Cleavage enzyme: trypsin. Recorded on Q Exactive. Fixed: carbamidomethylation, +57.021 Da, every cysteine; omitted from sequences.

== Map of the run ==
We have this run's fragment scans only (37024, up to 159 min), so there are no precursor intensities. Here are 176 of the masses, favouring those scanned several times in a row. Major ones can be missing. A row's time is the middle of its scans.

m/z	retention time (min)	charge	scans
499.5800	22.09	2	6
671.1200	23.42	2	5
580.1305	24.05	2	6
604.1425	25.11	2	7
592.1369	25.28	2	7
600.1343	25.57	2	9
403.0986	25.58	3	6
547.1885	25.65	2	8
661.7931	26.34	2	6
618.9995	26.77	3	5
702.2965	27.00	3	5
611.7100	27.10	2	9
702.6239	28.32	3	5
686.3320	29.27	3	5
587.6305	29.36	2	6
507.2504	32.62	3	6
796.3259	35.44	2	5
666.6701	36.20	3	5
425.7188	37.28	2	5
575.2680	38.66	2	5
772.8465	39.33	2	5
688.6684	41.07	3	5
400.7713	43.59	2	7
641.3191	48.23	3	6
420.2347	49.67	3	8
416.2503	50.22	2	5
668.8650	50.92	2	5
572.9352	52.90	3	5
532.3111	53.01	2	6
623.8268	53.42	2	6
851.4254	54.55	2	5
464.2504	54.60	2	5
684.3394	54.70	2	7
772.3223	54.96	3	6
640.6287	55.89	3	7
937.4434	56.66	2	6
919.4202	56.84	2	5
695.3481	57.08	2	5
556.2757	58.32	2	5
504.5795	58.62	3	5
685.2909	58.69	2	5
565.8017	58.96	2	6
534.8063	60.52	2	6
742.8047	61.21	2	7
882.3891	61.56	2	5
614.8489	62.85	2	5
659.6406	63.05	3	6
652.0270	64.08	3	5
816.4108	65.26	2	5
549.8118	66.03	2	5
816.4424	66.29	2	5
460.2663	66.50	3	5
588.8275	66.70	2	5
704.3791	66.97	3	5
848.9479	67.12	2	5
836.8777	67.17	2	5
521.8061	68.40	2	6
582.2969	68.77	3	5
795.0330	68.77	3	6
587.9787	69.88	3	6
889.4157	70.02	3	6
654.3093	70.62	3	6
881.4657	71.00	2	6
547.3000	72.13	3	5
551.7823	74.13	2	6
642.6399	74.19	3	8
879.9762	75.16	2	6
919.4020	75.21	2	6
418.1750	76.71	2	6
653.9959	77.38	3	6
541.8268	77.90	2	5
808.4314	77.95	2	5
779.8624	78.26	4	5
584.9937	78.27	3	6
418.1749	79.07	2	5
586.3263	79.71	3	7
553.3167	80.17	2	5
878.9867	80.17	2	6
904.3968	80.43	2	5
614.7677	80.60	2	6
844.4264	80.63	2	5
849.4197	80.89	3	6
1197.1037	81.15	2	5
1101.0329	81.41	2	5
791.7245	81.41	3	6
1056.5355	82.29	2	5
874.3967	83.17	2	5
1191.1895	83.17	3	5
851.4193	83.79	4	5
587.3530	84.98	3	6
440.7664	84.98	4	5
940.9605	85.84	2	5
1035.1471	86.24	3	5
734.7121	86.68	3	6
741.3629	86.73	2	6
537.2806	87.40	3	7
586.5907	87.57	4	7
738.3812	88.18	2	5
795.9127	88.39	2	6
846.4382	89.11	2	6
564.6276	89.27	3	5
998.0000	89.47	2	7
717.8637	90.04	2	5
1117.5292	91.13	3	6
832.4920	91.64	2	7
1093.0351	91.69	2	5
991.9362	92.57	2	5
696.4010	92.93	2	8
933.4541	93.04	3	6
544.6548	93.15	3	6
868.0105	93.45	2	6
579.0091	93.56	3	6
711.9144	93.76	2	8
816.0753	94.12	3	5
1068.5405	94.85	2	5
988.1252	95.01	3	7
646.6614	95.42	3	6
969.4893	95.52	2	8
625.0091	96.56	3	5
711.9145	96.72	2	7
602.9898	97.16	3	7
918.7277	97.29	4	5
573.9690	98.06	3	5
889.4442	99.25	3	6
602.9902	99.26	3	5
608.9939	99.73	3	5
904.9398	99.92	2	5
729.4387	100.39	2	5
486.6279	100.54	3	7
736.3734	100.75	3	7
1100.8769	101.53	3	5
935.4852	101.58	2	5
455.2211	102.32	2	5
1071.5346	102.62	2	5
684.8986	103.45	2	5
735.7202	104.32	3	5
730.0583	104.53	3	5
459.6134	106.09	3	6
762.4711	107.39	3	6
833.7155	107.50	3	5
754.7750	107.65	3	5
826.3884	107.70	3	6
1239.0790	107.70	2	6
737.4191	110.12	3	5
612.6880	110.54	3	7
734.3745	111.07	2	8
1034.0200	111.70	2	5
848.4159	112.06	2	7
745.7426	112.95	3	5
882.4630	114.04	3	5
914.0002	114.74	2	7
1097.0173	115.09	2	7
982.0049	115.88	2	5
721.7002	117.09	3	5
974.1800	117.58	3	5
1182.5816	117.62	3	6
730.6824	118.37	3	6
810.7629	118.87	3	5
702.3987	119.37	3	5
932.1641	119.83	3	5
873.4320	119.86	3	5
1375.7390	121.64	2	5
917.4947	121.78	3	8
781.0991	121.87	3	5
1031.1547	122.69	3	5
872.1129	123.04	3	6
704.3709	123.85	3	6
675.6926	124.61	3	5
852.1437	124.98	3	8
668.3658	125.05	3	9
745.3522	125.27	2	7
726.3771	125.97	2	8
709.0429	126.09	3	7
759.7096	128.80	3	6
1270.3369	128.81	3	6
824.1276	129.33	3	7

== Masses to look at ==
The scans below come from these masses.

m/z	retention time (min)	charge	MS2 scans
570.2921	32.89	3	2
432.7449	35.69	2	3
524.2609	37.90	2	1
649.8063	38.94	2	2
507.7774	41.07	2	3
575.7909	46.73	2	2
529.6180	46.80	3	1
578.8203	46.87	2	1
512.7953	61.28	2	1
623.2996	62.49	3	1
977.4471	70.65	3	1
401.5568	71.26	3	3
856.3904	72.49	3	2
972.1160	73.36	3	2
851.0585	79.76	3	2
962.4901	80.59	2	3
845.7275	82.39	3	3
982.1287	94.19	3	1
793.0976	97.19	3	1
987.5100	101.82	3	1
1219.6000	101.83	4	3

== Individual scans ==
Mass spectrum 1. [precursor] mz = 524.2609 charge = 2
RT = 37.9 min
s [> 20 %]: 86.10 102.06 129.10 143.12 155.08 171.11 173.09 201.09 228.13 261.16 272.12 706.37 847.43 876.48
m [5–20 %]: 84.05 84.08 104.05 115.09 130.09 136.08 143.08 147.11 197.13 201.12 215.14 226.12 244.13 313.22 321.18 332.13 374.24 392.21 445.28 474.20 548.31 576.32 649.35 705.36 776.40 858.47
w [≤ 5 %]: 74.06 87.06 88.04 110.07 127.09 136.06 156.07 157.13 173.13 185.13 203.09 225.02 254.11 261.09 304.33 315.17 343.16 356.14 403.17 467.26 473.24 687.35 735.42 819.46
Fragment matches: {"147.11": "y1 +K", "261.16": "y2 +N", "374.24": "y3 +L", "445.28": "y4 +A", "576.32": "y5 +M", "705.36": "y6 +E", "776.40": "y7 +A", "847.43": "y8 +A", "201.09": "b2 +AE", "272.12": "b3 +A", "343.16": "b4 +A", "129.10": "y1-H2O", "130.09": "y1-NH3", "687.35": "y6-H2O", "254.11": "b3-H2O", "173.09": "a2", "244.13": "a3", "315.17": "a4", "115.09": "int(AA-CO)", "143.08": "int(AA)", "157.13": "int(AL-CO)", "185.13": "int(AL)", "203.09": "int(MA)", "228.13": "int(LN)", "261.09": "int(EM)", "332.13": "int(AEM)", "403.17": "int(AAEM)", "84.05": "Imm-E-H2O", "84.08": "Imm-K-NH3", "86.10": "Imm-L/I", "87.06": "Imm-N", "102.06": "Imm-E", "104.05": "Imm-M"}
Peptide: AEAAEMALNK
Certainty: 99%

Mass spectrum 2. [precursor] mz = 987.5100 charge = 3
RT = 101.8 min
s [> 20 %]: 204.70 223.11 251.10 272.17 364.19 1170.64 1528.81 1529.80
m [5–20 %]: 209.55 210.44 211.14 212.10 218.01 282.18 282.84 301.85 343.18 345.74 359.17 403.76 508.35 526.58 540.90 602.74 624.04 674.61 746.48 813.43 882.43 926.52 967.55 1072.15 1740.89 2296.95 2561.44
Fragment matches: {"272.17": "y2 +PR", "813.43": "y7", "926.52": "y8 +L", "1170.64": "y10 +PF", "1528.81": "y13 +PNF", "1740.89": "y15 +PD", "251.10": "b2 +SY", "364.19": "b3 +L", "223.11": "a2", "212.10": "int(PN)", "359.17": "int(PNF)", "1529.80": "y13 iso1"}
Peptide: SYLVNGNIYPVPDPNFPFLGVHFTPR
Certainty: 90%

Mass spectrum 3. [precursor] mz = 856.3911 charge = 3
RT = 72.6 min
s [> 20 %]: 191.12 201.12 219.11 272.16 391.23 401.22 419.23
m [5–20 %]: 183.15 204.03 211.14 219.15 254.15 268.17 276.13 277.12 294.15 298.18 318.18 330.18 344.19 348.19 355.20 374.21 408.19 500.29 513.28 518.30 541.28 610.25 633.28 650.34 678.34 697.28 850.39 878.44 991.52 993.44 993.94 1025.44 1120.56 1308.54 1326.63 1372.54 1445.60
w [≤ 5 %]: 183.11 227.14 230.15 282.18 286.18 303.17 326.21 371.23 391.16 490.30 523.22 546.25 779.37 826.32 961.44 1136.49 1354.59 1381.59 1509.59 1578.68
Fragment matches: {"294.15": "y2 +M(+15.99)K", "408.19": "y3 +N", "523.22": "y4 +D", "610.25": "y5 +S", "697.28": "y6 +S", "826.32": "y7 +E", "1372.54": "y12", "1509.59": "y13 +H", "1025.44": "y18++", "201.12": "b2 +TV", "272.16": "b3 +A", "419.23": "b4 +F", "518.30": "b5 +V", "230.15": "y2-CH4SO", "277.12": "y2-NH3", "344.19": "y3-CH4SO", "391.16": "y3-NH3", "546.25": "y5-CH4SO", "633.28": "y6-CH4SO", "1136.49": "y10-CH4SO", "1308.54": "y12-CH4SO", "1445.60": "y13-CH4SO", "993.44": "y18-CH4SO++", "183.11": "b2-H2O", "254.15": "b3-H2O", "401.22": "b4-H2O", "500.29": "b5-H2O", "391.23": "a4", "490.30": "a5", "850.39": "p-H2O+++", "183.15": "int(PI-CO)", "191.12": "int(AF-CO)", "211.14": "int(PI)", "219.11": "int(AF)", "298.18": "int(PIS)", "318.18": "int(VAF)", "355.20": "int(PISG)", "541.28": "int(PISGW)", "678.34": "int(PISGWH)", "993.94": "y18-CH4SO++ iso1"}
Peptide: TVAFVPISGWHGDNM(+15.99)LESSDNM(+15.99)K
Certainty: 99%

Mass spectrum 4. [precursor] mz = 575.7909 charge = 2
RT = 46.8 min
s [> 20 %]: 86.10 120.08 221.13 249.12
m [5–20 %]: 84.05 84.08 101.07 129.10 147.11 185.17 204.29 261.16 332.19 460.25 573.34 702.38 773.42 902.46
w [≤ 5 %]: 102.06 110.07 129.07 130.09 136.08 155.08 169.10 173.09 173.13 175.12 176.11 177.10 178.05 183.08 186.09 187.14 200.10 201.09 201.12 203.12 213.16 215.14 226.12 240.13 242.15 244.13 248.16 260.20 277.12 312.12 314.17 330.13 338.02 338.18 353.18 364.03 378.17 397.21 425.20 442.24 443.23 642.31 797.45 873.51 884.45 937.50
Fragment matches: {"147.11": "y1 +K", "261.16": "y2 +N", "332.19": "y3 +A", "460.25": "y4 +Q", "573.34": "y5 +I", "702.38": "y6 +E", "773.42": "y7 +A", "902.46": "y8 +E", "249.12": "b2 +TF", "378.17": "b3 +E", "129.10": "y1-H2O", "130.09": "y1-NH3", "244.13": "y2-NH3", "442.24": "y4-H2O", "443.23": "y4-NH3", "884.45": "y8-H2O", "221.13": "a2", "173.09": "int(EA-CO)", "183.08": "int(EA-H2O)", "186.09": "int(AN)", "200.10": "int(QA)", "201.09": "int(EA)", "242.15": "int(IQ)", "277.12": "int(FE)", "312.12": "int(EAE-H2O)", "314.17": "int(AEI)", "330.13": "int(EAE)", "84.05": "Imm-E-H2O", "84.08": "Imm-K-NH3", "86.10": "Imm-L/I", "101.07": "Imm-Q", "102.06": "Imm-E", "120.08": "Imm-F"}
Peptide: TFEAEIQANK
Certainty: 99%

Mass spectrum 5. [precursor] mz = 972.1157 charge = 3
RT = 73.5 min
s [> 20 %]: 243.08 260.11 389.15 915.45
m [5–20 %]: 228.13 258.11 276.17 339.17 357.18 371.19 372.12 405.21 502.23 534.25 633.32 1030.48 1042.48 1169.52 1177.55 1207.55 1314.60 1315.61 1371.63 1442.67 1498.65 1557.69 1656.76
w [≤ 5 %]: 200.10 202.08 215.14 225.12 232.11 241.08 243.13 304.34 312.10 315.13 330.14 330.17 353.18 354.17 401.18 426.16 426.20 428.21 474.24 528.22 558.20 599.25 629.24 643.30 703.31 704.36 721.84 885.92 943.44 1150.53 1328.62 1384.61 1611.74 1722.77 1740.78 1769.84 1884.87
Fragment matches: {"276.17": "y2 +TR", "405.21": "y3 +E", "534.25": "y4 +E", "633.32": "y5 +V", "704.36": "y6 +A", "915.45": "y8 +PN", "1177.55": "y10 +FD", "1314.60": "y11 +H", "1371.63": "y12 +G", "1442.67": "y13 +A", "721.84": "y13++", "1557.69": "y14 +D", "1656.76": "y15 +V", "1769.84": "y16 +L", "1042.48": "y19++ +AQD", "260.11": "b2 +MQ", "389.15": "b3 +E", "502.23": "b4 +L", "703.31": "b6 +NS", "243.08": "b2-NH3", "372.12": "b3-NH3", "599.25": "b5-NH3", "232.11": "a2", "474.24": "a4", "200.10": "int(QA)", "202.08": "int(NS)", "215.14": "int(EL-CO)", "225.12": "int(EL-H2O)", "228.13": "int(LN)", "243.13": "int(EL)", "258.11": "int(QE)", "315.13": "int(AQD)", "330.14": "int(NSQ)", "339.17": "int(ELN-H2O)", "353.18": "int(QEL-H2O)", "357.18": "int(ELN)", "371.19": "int(QEL)", "401.18": "int(NSQA)", "428.21": "int(AQDL)", "1315.61": "y11 iso1"}
Peptide: MQELNSQAQDLVDAGHFDPNAVEETR
Certainty: 99%

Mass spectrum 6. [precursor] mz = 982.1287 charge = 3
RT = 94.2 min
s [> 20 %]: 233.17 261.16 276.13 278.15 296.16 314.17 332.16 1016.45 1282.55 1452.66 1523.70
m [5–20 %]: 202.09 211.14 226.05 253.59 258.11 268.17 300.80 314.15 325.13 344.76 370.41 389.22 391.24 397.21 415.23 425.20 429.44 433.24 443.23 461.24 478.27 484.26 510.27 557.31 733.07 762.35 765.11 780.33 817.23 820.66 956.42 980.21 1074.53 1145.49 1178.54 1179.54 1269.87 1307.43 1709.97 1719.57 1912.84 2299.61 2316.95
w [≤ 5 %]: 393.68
Fragment matches: {"278.15": "y2 +MK", "391.24": "y3 +I", "478.27": "y4 +S", "1016.45": "y8", "1145.49": "y9 +E", "1282.55": "y10 +H", "1452.66": "y12 +GI", "1523.70": "y13 +A", "762.35": "y13++", "956.42": "y17++", "1178.54": "y21++", "314.17": "b3 +EAL", "461.24": "b4 +F", "296.16": "b3-H2O", "443.23": "b4-H2O", "433.24": "a4", "233.17": "int(LF-CO)", "261.16": "int(LF)", "276.13": "int(FQ)", "314.15": "int(PSF-H2O)", "332.16": "int(PSF)", "389.22": "int(LFQ)"}
Peptide: EALFQPSFLGMEAAGIHETCYNSIMK
Certainty: 90%

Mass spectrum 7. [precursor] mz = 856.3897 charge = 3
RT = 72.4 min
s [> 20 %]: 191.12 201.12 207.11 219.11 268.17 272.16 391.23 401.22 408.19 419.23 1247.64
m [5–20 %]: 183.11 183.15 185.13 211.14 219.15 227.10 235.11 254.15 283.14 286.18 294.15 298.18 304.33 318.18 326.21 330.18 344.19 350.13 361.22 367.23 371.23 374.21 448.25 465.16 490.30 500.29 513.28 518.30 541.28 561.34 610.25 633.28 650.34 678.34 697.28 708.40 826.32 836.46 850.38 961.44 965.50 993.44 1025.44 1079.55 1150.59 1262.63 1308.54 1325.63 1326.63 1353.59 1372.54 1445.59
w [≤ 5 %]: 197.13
The same precursor as scan 3 and at about the same time. Shared peaks include scan 3's b5, y2, y3, y5, y6, y7, y12 and y18++.
Fragment matches: {"294.15": "y2 +M(+15.99)K", "408.19": "y3 +N", "610.25": "y5 +SD", "697.28": "y6 +S", "826.32": "y7 +E", "1372.54": "y12", "1025.44": "y18++", "201.12": "b2 +TV", "272.16": "b3 +A", "419.23": "b4 +F", "518.30": "b5 +V", "344.19": "y3-CH4SO", "633.28": "y6-CH4SO", "1308.54": "y12-CH4SO", "1445.59": "y13-CH4SO", "993.44": "y18-CH4SO++", "183.11": "b2-H2O", "254.15": "b3-H2O", "401.22": "b4-H2O", "500.29": "b5-H2O", "391.23": "a4", "490.30": "a5", "850.38": "p-H2O+++", "183.15": "int(PI-CO)", "191.12": "int(AF-CO)", "197.13": "int(VP)", "211.14": "int(PI)", "219.11": "int(AF)", "298.18": "int(PIS)", "318.18": "int(VAF)", "541.28": "int(PISGW)", "678.34": "int(PISGWH)"}
Peptide: TVAFVPISGWHGDNM(+15.99)LESSDNM(+15.99)K
Certainty: 90%

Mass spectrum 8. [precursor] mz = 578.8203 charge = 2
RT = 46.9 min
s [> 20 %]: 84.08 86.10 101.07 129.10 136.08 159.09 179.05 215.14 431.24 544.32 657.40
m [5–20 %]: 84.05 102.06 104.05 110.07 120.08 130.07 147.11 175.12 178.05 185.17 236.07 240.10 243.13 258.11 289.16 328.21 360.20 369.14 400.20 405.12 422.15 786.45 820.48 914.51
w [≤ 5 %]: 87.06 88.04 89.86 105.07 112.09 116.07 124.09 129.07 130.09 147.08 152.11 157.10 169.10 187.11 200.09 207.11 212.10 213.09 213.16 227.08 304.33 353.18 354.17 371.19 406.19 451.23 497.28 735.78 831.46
Fragment matches: {"175.12": "y1 +R", "289.16": "y2 +N", "360.20": "y3 +A", "431.24": "y4 +A", "544.32": "y5 +I", "657.40": "y6 +L", "786.45": "y7 +E", "914.51": "y8 +Q", "243.13": "b2 +LE", "371.19": "b3 +Q", "353.18": "b3-H2O", "354.17": "b3-NH3", "215.14": "a2", "240.10": "int(EQ-H2O)", "258.11": "int(EQ)", "84.05": "Imm-E-H2O", "86.10": "Imm-L/I", "87.06": "Imm-N", "101.07": "Imm-Q", "102.06": "Imm-E", "112.09": "Imm-R-NH3"}
Peptide: LEQELIAANR
Certainty: 99%

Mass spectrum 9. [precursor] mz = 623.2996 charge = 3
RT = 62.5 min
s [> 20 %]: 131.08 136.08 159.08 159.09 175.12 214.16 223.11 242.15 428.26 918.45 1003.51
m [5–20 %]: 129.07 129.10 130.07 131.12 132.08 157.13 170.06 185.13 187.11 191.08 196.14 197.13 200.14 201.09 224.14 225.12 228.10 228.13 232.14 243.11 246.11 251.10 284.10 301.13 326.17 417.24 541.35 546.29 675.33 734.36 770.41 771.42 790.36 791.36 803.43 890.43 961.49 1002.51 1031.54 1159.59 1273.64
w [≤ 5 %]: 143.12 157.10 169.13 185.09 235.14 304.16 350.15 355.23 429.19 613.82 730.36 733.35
Fragment matches: {"175.12": "y1 +R", "304.16": "y2 +E", "417.24": "y3 +L", "546.29": "y4 +E", "675.33": "y5 +E", "803.43": "y6 +K", "918.45": "y7 +D", "1031.54": "y8 +I", "1159.59": "y9 +Q", "1273.64": "y10 +N", "730.36": "y11++ +W", "159.08": "b2 +SA", "246.11": "b3 +S", "228.10": "b3-H2O", "131.08": "a2", "223.11": "int(SY-CO)", "243.11": "int(NQ)", "251.10": "int(SY)", "301.13": "int(WN)", "350.15": "int(YW)", "429.19": "int(WNQ)", "136.08": "Imm-Y", "159.09": "Imm-W"}
Peptide: SASYWNQIDKEELER
Certainty: 99%
Probably co-isolated: QITMNDLPVGR, 2+, precursor 622.33. Ions: y2 232.14, b2 242.15, y4 428.26, y5 541.35, y7 770.41, y9 1002.51

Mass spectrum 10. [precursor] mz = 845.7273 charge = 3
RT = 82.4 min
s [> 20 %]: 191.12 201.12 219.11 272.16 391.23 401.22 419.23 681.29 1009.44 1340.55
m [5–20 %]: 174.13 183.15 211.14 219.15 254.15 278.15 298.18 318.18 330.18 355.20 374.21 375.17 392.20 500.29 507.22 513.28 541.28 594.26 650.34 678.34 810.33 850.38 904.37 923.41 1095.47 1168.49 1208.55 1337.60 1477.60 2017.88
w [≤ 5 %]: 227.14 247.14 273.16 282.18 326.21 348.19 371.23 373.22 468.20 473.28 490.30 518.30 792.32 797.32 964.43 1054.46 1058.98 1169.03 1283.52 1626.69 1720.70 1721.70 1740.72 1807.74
Relative to scan 7, this peptide measures about 31.99 Da lighter. Shared peaks include that scan's b2, b3, b4 and b5. Moved by the same mass, divided by the ion's charge: that scan's y12 to 1340.55, y18++ to 1009.44.
Fragment matches: {"278.15": "y2 +MK", "392.20": "y3 +N", "507.22": "y4 +D", "594.26": "y5 +S", "681.29": "y6 +S", "810.33": "y7 +E", "923.41": "y8 +L", "1054.46": "y9 +M", "1168.49": "y10 +N", "1283.52": "y11 +D", "1340.55": "y12 +G", "1477.60": "y13 +H", "1720.70": "y15 +GW", "1807.74": "y16 +S", "904.37": "y16++", "2017.88": "y18 +PI", "1009.44": "y18++", "1058.98": "y19++ +V", "201.12": "b2 +TV", "272.16": "b3 +A", "419.23": "b4 +F", "518.30": "b5 +V", "375.17": "y3-NH3", "792.32": "y7-H2O", "1208.55": "y22-H2O++", "254.15": "b3-H2O", "401.22": "b4-H2O", "500.29": "b5-H2O", "391.23": "a4", "490.30": "a5", "183.15": "int(PI-CO)", "191.12": "int(AF-CO)", "211.14": "int(PI)", "219.11": "int(AF)", "219.15": "int(FV-CO)", "247.14": "int(FV)", "298.18": "int(PIS)", "318.18": "int(VAF)", "355.20": "int(PISG)", "468.20": "int(SGWH)", "541.28": "int(PISGW)", "678.34": "int(PISGWH)", "1721.70": "y15 iso1"}
Peptide: TVAFVPISGWHGDNMLESSDNMK
Certainty: 99%

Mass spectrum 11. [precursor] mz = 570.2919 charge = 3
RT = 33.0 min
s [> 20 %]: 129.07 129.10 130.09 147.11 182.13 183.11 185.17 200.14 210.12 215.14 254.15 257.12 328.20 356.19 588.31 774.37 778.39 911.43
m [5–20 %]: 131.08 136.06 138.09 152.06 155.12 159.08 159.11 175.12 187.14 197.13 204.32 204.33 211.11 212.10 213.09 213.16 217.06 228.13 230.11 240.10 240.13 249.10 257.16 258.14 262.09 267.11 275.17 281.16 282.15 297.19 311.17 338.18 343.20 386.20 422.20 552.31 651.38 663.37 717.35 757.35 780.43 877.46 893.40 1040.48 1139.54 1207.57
Fragment matches: no assignments
Peptide: no confident match

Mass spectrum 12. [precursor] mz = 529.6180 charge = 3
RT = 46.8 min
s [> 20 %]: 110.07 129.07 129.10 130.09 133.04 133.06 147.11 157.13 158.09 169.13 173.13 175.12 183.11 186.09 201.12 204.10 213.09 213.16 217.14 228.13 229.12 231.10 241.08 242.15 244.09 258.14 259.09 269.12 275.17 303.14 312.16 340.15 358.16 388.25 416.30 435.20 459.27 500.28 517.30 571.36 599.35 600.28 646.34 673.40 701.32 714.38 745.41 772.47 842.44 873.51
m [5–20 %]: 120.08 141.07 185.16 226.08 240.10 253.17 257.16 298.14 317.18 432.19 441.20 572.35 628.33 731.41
Fragment matches: {"147.11": "y1 +K", "275.17": "y2 +Q", "388.25": "y3 +L", "517.30": "y4 +E", "646.34": "y5 +E", "745.41": "y6 +V", "500.28": "b4", "599.35": "b5 +V", "714.38": "b6 +D", "842.44": "b7 +Q", "129.10": "y1-H2O", "130.09": "y1-NH3", "257.16": "y2-H2O", "258.14": "y2-NH3", "628.33": "y5-H2O", "253.17": "b2-NH3", "571.36": "a5", "340.15": "int(VEE-H2O)", "358.16": "int(VEE)"}
Peptide: IRETVDQVEELQK
Certainty: 99%

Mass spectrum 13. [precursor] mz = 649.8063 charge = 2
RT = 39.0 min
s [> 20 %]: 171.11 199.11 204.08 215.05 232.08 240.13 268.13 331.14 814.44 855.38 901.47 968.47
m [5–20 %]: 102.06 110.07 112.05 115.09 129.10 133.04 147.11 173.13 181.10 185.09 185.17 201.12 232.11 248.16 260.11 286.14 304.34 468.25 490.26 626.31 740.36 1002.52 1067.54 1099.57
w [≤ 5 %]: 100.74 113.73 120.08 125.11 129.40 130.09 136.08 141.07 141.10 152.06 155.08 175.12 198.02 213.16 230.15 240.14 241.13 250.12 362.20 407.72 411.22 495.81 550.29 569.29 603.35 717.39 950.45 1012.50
Fragment matches: {"147.11": "y1 +K", "248.16": "y2 +T", "411.22": "y3 +Y", "468.25": "y4 +G", "569.29": "y5 +T", "626.31": "y6 +G", "740.36": "y7 +N", "855.38": "y8 +D", "968.47": "y9 +I", "1067.54": "y10 +V", "232.08": "b2 +AC", "331.14": "b3 +V", "129.10": "y1-H2O", "130.09": "y1-NH3", "230.15": "y2-H2O", "950.45": "y9-H2O", "204.08": "a2", "185.17": "int(VI-CO)", "213.16": "int(VI)", "232.11": "int(CV-CO)", "260.11": "int(CV)", "133.04": "Imm-C(cam)", "136.08": "Imm-Y"}
Peptide: ACVIDNGTGYTK
Certainty: 99%

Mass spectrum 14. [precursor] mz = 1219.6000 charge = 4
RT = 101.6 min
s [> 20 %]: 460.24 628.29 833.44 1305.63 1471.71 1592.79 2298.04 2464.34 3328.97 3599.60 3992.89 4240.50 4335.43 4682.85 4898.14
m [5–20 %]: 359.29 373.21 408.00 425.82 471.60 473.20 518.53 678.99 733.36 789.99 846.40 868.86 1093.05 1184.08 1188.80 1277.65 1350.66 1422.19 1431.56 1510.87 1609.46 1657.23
Fragment matches: no assignments
Peptide: no peptide assigned

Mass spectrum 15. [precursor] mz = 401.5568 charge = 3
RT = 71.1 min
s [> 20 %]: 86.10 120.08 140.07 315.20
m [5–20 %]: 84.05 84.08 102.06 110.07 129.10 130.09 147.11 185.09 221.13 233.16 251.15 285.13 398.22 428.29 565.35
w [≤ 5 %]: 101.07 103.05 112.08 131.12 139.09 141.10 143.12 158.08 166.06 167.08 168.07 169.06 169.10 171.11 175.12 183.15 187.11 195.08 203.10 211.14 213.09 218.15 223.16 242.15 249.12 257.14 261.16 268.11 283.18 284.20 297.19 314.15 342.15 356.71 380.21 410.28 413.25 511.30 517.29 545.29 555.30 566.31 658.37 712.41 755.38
Fragment matches: {"147.11": "y1 +K", "218.15": "y2 +A", "315.20": "y3 +P", "428.29": "y4 +I", "565.35": "y5 +H", "283.18": "y5++", "712.41": "y6 +F", "356.71": "y6++", "413.25": "y7++ +L", "129.10": "y1-H2O", "130.09": "y1-NH3", "297.19": "y3-H2O", "410.28": "y4-H2O", "213.09": "b2-H2O", "102.06": "a1", "203.10": "a2", "141.10": "int(PA-CO)", "169.10": "int(PA)", "183.15": "int(IP-CO)", "211.14": "int(IP)", "221.13": "int(TF-CO)", "223.16": "int(HI-CO)", "233.16": "int(FL-CO)", "249.12": "int(TF)", "251.15": "int(HI)", "257.14": "int(FH-CO)", "261.16": "int(FL)", "285.13": "int(FH)", "398.22": "int(LFH)", "511.30": "int(LFHI)", "545.29": "int(FLFH)", "84.05": "Imm-E-H2O", "84.08": "Imm-K-NH3", "86.10": "Imm-L/I", "110.07": "Imm-H", "120.08": "Imm-F"}
Peptide: ETFLFHIPAK
Certainty: 99%

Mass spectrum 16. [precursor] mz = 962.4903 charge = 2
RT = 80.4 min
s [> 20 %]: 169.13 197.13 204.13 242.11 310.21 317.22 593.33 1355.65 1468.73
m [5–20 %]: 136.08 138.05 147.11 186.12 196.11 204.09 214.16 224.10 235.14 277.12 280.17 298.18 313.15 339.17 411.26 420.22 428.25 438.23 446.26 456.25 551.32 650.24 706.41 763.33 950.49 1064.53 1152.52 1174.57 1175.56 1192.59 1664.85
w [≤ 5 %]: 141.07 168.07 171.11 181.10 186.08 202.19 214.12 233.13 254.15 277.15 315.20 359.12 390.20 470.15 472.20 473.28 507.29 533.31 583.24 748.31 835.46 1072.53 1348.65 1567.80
Fragment matches: {"147.11": "y1 +K", "204.13": "y2 +G", "317.22": "y3 +I", "446.26": "y4 +E", "593.33": "y5 +F", "706.41": "y6 +I", "835.46": "y7 +E", "950.49": "y8 +D", "1064.53": "y9 +N", "1192.59": "y10 +Q", "1355.65": "y11 +Y", "1468.73": "y12 +I", "1567.80": "y13 +V", "1664.85": "y14 +P", "456.25": "b5", "186.12": "y2-H2O", "428.25": "y4-H2O", "1174.57": "y10-H2O", "1175.56": "y10-NH3", "141.07": "b2-H2O", "242.11": "b3-H2O", "339.17": "b4-H2O", "438.23": "b5-H2O", "551.32": "b6-H2O", "169.13": "int(PV-CO)", "171.11": "int(IG)", "197.13": "int(PV)", "277.12": "int(FE)", "277.15": "int(IY)", "280.17": "int(TPV-H2O)", "298.18": "int(TPV)", "310.21": "int(PVI)", "359.12": "int(NDE)", "390.20": "int(EIF)", "411.26": "int(TPVI)", "472.20": "int(NDEI)", "473.28": "int(PVIY)", "136.08": "Imm-Y"}
Peptide: GTTPVIYQNDEIFEIGK
Certainty: 99%

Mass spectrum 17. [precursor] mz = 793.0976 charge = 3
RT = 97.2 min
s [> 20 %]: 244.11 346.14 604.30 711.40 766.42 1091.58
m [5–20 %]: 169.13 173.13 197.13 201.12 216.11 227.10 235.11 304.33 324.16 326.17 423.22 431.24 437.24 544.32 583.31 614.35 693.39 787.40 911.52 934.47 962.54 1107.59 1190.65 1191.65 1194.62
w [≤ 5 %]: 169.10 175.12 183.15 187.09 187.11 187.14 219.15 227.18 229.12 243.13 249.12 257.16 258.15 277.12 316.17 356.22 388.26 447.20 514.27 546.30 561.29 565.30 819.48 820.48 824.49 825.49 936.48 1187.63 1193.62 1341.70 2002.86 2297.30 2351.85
Fragment matches: no assignments
Peptide: unidentified

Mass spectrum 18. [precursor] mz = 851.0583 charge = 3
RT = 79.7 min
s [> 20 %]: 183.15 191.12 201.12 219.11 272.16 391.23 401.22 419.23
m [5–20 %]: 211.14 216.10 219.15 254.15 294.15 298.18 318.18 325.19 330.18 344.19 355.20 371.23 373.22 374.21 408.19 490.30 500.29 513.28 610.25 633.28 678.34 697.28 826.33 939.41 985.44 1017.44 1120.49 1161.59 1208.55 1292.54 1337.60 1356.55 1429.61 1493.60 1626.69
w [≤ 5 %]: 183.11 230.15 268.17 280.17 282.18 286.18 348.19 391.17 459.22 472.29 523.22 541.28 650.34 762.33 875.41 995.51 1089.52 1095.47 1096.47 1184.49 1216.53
Against scan 7, this peptide measures about 15.99 Da lighter. Recurring here: that scan's b2, b3, b4, y2, y3, y5, y6 and y7. Shifted by that mass, divided by the ion's charge: that scan's y12 to 1356.55, y18++ to 1017.44.
Fragment matches: {"294.15": "y2 +M(+15.99)K", "408.19": "y3 +N", "523.22": "y4 +D", "610.25": "y5 +S", "697.28": "y6 +S", "826.33": "y7 +E", "939.41": "y8 +L", "1184.49": "y10 +NM", "1356.55": "y12 +GD", "1493.60": "y13 +H", "1017.44": "y18++", "201.12": "b2 +TV", "272.16": "b3 +A", "419.23": "b4 +F", "230.15": "y2-CH4SO", "344.19": "y3-CH4SO", "391.17": "y3-NH3", "459.22": "y4-CH4SO", "633.28": "y6-CH4SO", "762.33": "y7-CH4SO", "875.41": "y8-CH4SO", "1120.49": "y10-CH4SO", "1292.54": "y12-CH4SO", "1429.61": "y13-CH4SO", "985.44": "y18-CH4SO++", "183.11": "b2-H2O", "254.15": "b3-H2O", "401.22": "b4-H2O", "500.29": "b5-H2O", "391.23": "a4", "183.15": "int(PI-CO)", "191.12": "int(AF-CO)", "211.14": "int(PI)", "219.11": "int(AF)", "280.17": "int(PIS-H2O)", "298.18": "int(PIS)", "318.18": "int(VAF)", "355.20": "int(PISG)", "541.28": "int(PISGW)", "678.34": "int(PISGWH)"}
Peptide: TVAFVPISGWHGDNMLESSDNM(+15.99)K
Certainty: 99%

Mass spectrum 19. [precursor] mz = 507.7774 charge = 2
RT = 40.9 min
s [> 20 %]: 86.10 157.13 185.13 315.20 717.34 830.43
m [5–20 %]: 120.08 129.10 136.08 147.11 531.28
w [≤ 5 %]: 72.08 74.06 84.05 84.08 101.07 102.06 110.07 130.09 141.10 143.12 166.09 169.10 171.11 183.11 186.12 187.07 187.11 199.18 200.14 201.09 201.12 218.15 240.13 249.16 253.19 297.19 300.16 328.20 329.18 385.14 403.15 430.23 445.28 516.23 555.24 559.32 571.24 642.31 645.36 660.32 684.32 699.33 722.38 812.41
Fragment matches: {"147.11": "y1 +K", "218.15": "y2 +A", "315.20": "y3 +P", "430.23": "y4 +D", "531.28": "y5 +T", "660.32": "y6 +E", "717.34": "y7 +G", "830.43": "y8 +L", "185.13": "b2 +AI", "129.10": "y1-H2O", "130.09": "y1-NH3", "200.14": "y2-H2O", "201.12": "y2-NH3", "297.19": "y3-H2O", "642.31": "y6-H2O", "699.33": "y7-H2O", "812.41": "y8-H2O", "157.13": "a2", "141.10": "int(PA-CO)", "143.12": "int(LG-CO)", "169.10": "int(PA)", "171.11": "int(LG)", "187.07": "int(GE)", "300.16": "int(LGE)", "403.15": "int(GETD)", "74.06": "Imm-T", "84.05": "Imm-E-H2O", "84.08": "Imm-K-NH3", "86.10": "Imm-L/I", "102.06": "Imm-E"}
Peptide: AILGETDPAK
Certainty: 99%
Probably co-isolated: EKAEDDLYNVQAK, 3+, precursor 508.25. Ions: b3 329.18, y4 445.28, y5 559.32, y6 722.38

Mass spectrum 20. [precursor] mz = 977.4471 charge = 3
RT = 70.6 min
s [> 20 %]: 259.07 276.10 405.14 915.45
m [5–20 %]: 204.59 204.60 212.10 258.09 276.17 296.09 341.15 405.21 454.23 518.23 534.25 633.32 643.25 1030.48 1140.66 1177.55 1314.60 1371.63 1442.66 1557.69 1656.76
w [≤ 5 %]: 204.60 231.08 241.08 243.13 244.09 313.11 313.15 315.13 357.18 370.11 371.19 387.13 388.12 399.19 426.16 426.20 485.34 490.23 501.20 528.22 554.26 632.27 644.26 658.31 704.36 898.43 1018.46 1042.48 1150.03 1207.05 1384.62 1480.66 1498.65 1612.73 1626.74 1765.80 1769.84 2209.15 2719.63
Relative to scan 5, this peptide measures about 15.99 Da heavier. Shared peaks include that scan's y10, y11, y12, y13, y14, y15, y16 and y19++. Shifted by that mass: scan 5's b2 to 276.10, b3 to 405.14, b4 to 518.23.
Fragment matches: {"276.17": "y2 +TR", "405.21": "y3 +E", "534.25": "y4 +E", "633.32": "y5 +V", "704.36": "y6 +A", "915.45": "y8 +PN", "1030.48": "y9 +D", "1177.55": "y10 +F", "1314.60": "y11 +H", "1371.63": "y12 +G", "1442.66": "y13 +A", "1557.69": "y14 +D", "1656.76": "y15 +V", "1769.84": "y16 +L", "1042.48": "y19++ +AQD", "1150.03": "y21++ +SQ", "1207.05": "y22++ +N", "276.10": "b2 +M(+15.99)Q", "405.14": "b3 +E", "518.23": "b4 +L", "632.27": "b5 +N", "898.43": "y8-NH3", "212.10": "b2-CH4SO", "258.09": "b2-H2O", "259.07": "b2-NH3", "341.15": "b3-CH4SO", "387.13": "b3-H2O", "388.12": "b3-NH3", "454.23": "b4-CH4SO", "501.20": "b4-NH3", "490.23": "a4", "243.13": "int(EL)", "244.09": "int(QD)", "315.13": "int(AQD)", "357.18": "int(ELN)", "371.19": "int(QEL)"}
Peptide: M(+15.99)QELNSQAQDLVDAGHFDPNAVEETR
Certainty: 99%

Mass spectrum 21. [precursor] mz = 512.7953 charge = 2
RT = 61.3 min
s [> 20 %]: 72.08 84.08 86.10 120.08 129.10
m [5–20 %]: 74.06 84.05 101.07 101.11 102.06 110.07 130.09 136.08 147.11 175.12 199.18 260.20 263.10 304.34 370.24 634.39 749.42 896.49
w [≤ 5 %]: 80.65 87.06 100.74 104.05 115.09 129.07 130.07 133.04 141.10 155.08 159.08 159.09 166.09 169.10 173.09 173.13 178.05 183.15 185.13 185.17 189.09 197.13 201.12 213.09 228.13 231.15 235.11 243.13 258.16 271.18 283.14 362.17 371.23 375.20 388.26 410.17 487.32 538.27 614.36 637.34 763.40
Fragment matches: {"147.11": "y1 +K", "260.20": "y2 +L", "388.26": "y3 +Q", "487.32": "y4 +V", "634.39": "y5 +F", "749.42": "y6 +D", "896.49": "y7 +F", "538.27": "b4", "637.34": "b5 +V", "129.10": "y1-H2O", "130.09": "y1-NH3", "370.24": "y3-H2O", "371.23": "y3-NH3", "258.16": "b2-H2O", "101.11": "a1", "362.17": "int(DFV)", "375.20": "int(FVQ)", "410.17": "int(FDF)", "72.08": "Imm-V", "84.05": "Imm-Q-NH3", "84.08": "Imm-K-NH3", "86.10": "Imm-L/I", "101.07": "Imm-Q", "120.08": "Imm-F"}
Peptide: KFDFVQLK
Certainty: 99%

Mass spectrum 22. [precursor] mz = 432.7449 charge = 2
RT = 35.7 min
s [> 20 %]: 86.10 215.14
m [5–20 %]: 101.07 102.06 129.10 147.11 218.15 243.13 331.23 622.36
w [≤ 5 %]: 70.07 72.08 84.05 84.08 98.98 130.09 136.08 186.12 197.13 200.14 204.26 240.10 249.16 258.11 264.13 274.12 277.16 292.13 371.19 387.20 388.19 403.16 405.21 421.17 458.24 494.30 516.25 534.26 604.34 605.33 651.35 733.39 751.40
Fragment matches: {"147.11": "y1 +K", "218.15": "y2 +A", "331.23": "y3 +I", "494.30": "y4 +Y", "622.36": "y5 +Q", "243.13": "b2 +EL", "371.19": "b3 +Q", "534.26": "b4 +Y", "129.10": "y1-H2O", "130.09": "y1-NH3", "200.14": "y2-H2O", "605.33": "y5-NH3", "516.25": "b4-H2O", "102.06": "a1", "215.14": "a2", "249.16": "int(YI-CO)", "264.13": "int(QY-CO)", "277.16": "int(YI)", "292.13": "int(QY)", "405.21": "int(LQY)", "84.05": "Imm-E-H2O", "84.08": "Imm-K-NH3", "86.10": "Imm-L/I", "101.07": "Imm-Q", "136.08": "Imm-Y"}
Peptide: ELQYIAK
Certainty: 80%
Other contenders: LEQYIAK, 5%

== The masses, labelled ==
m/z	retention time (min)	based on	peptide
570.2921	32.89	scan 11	unknown
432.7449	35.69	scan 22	ELQYIAK (uncertain)
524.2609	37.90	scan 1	AEAAEMALNK
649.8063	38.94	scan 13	ACVIDNGTGYTK
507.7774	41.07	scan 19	AILGETDPAK
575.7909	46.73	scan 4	TFEAEIQANK
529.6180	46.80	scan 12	IRETVDQVEELQK
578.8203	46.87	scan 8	LEQELIAANR
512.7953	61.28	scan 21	KFDFVQLK
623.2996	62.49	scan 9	SASYWNQIDKEELER
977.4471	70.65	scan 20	M(+15.99)QELNSQAQDLVDAGHFDPNAVEETR
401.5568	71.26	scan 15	ETFLFHIPAK
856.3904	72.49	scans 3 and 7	TVAFVPISGWHGDNM(+15.99)LESSDNM(+15.99)K
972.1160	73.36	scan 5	MQELNSQAQDLVDAGHFDPNAVEETR
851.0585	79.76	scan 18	TVAFVPISGWHGDNMLESSDNM(+15.99)K
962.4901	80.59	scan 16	GTTPVIYQNDEIFEIGK
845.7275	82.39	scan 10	TVAFVPISGWHGDNMLESSDNMK
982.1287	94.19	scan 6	EALFQPSFLGMEAAGIHETCYNSIMK
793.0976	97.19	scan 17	unknown
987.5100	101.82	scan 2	SYLVNGNIYPVPDPNFPFLGVHFTPR
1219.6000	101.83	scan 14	unknown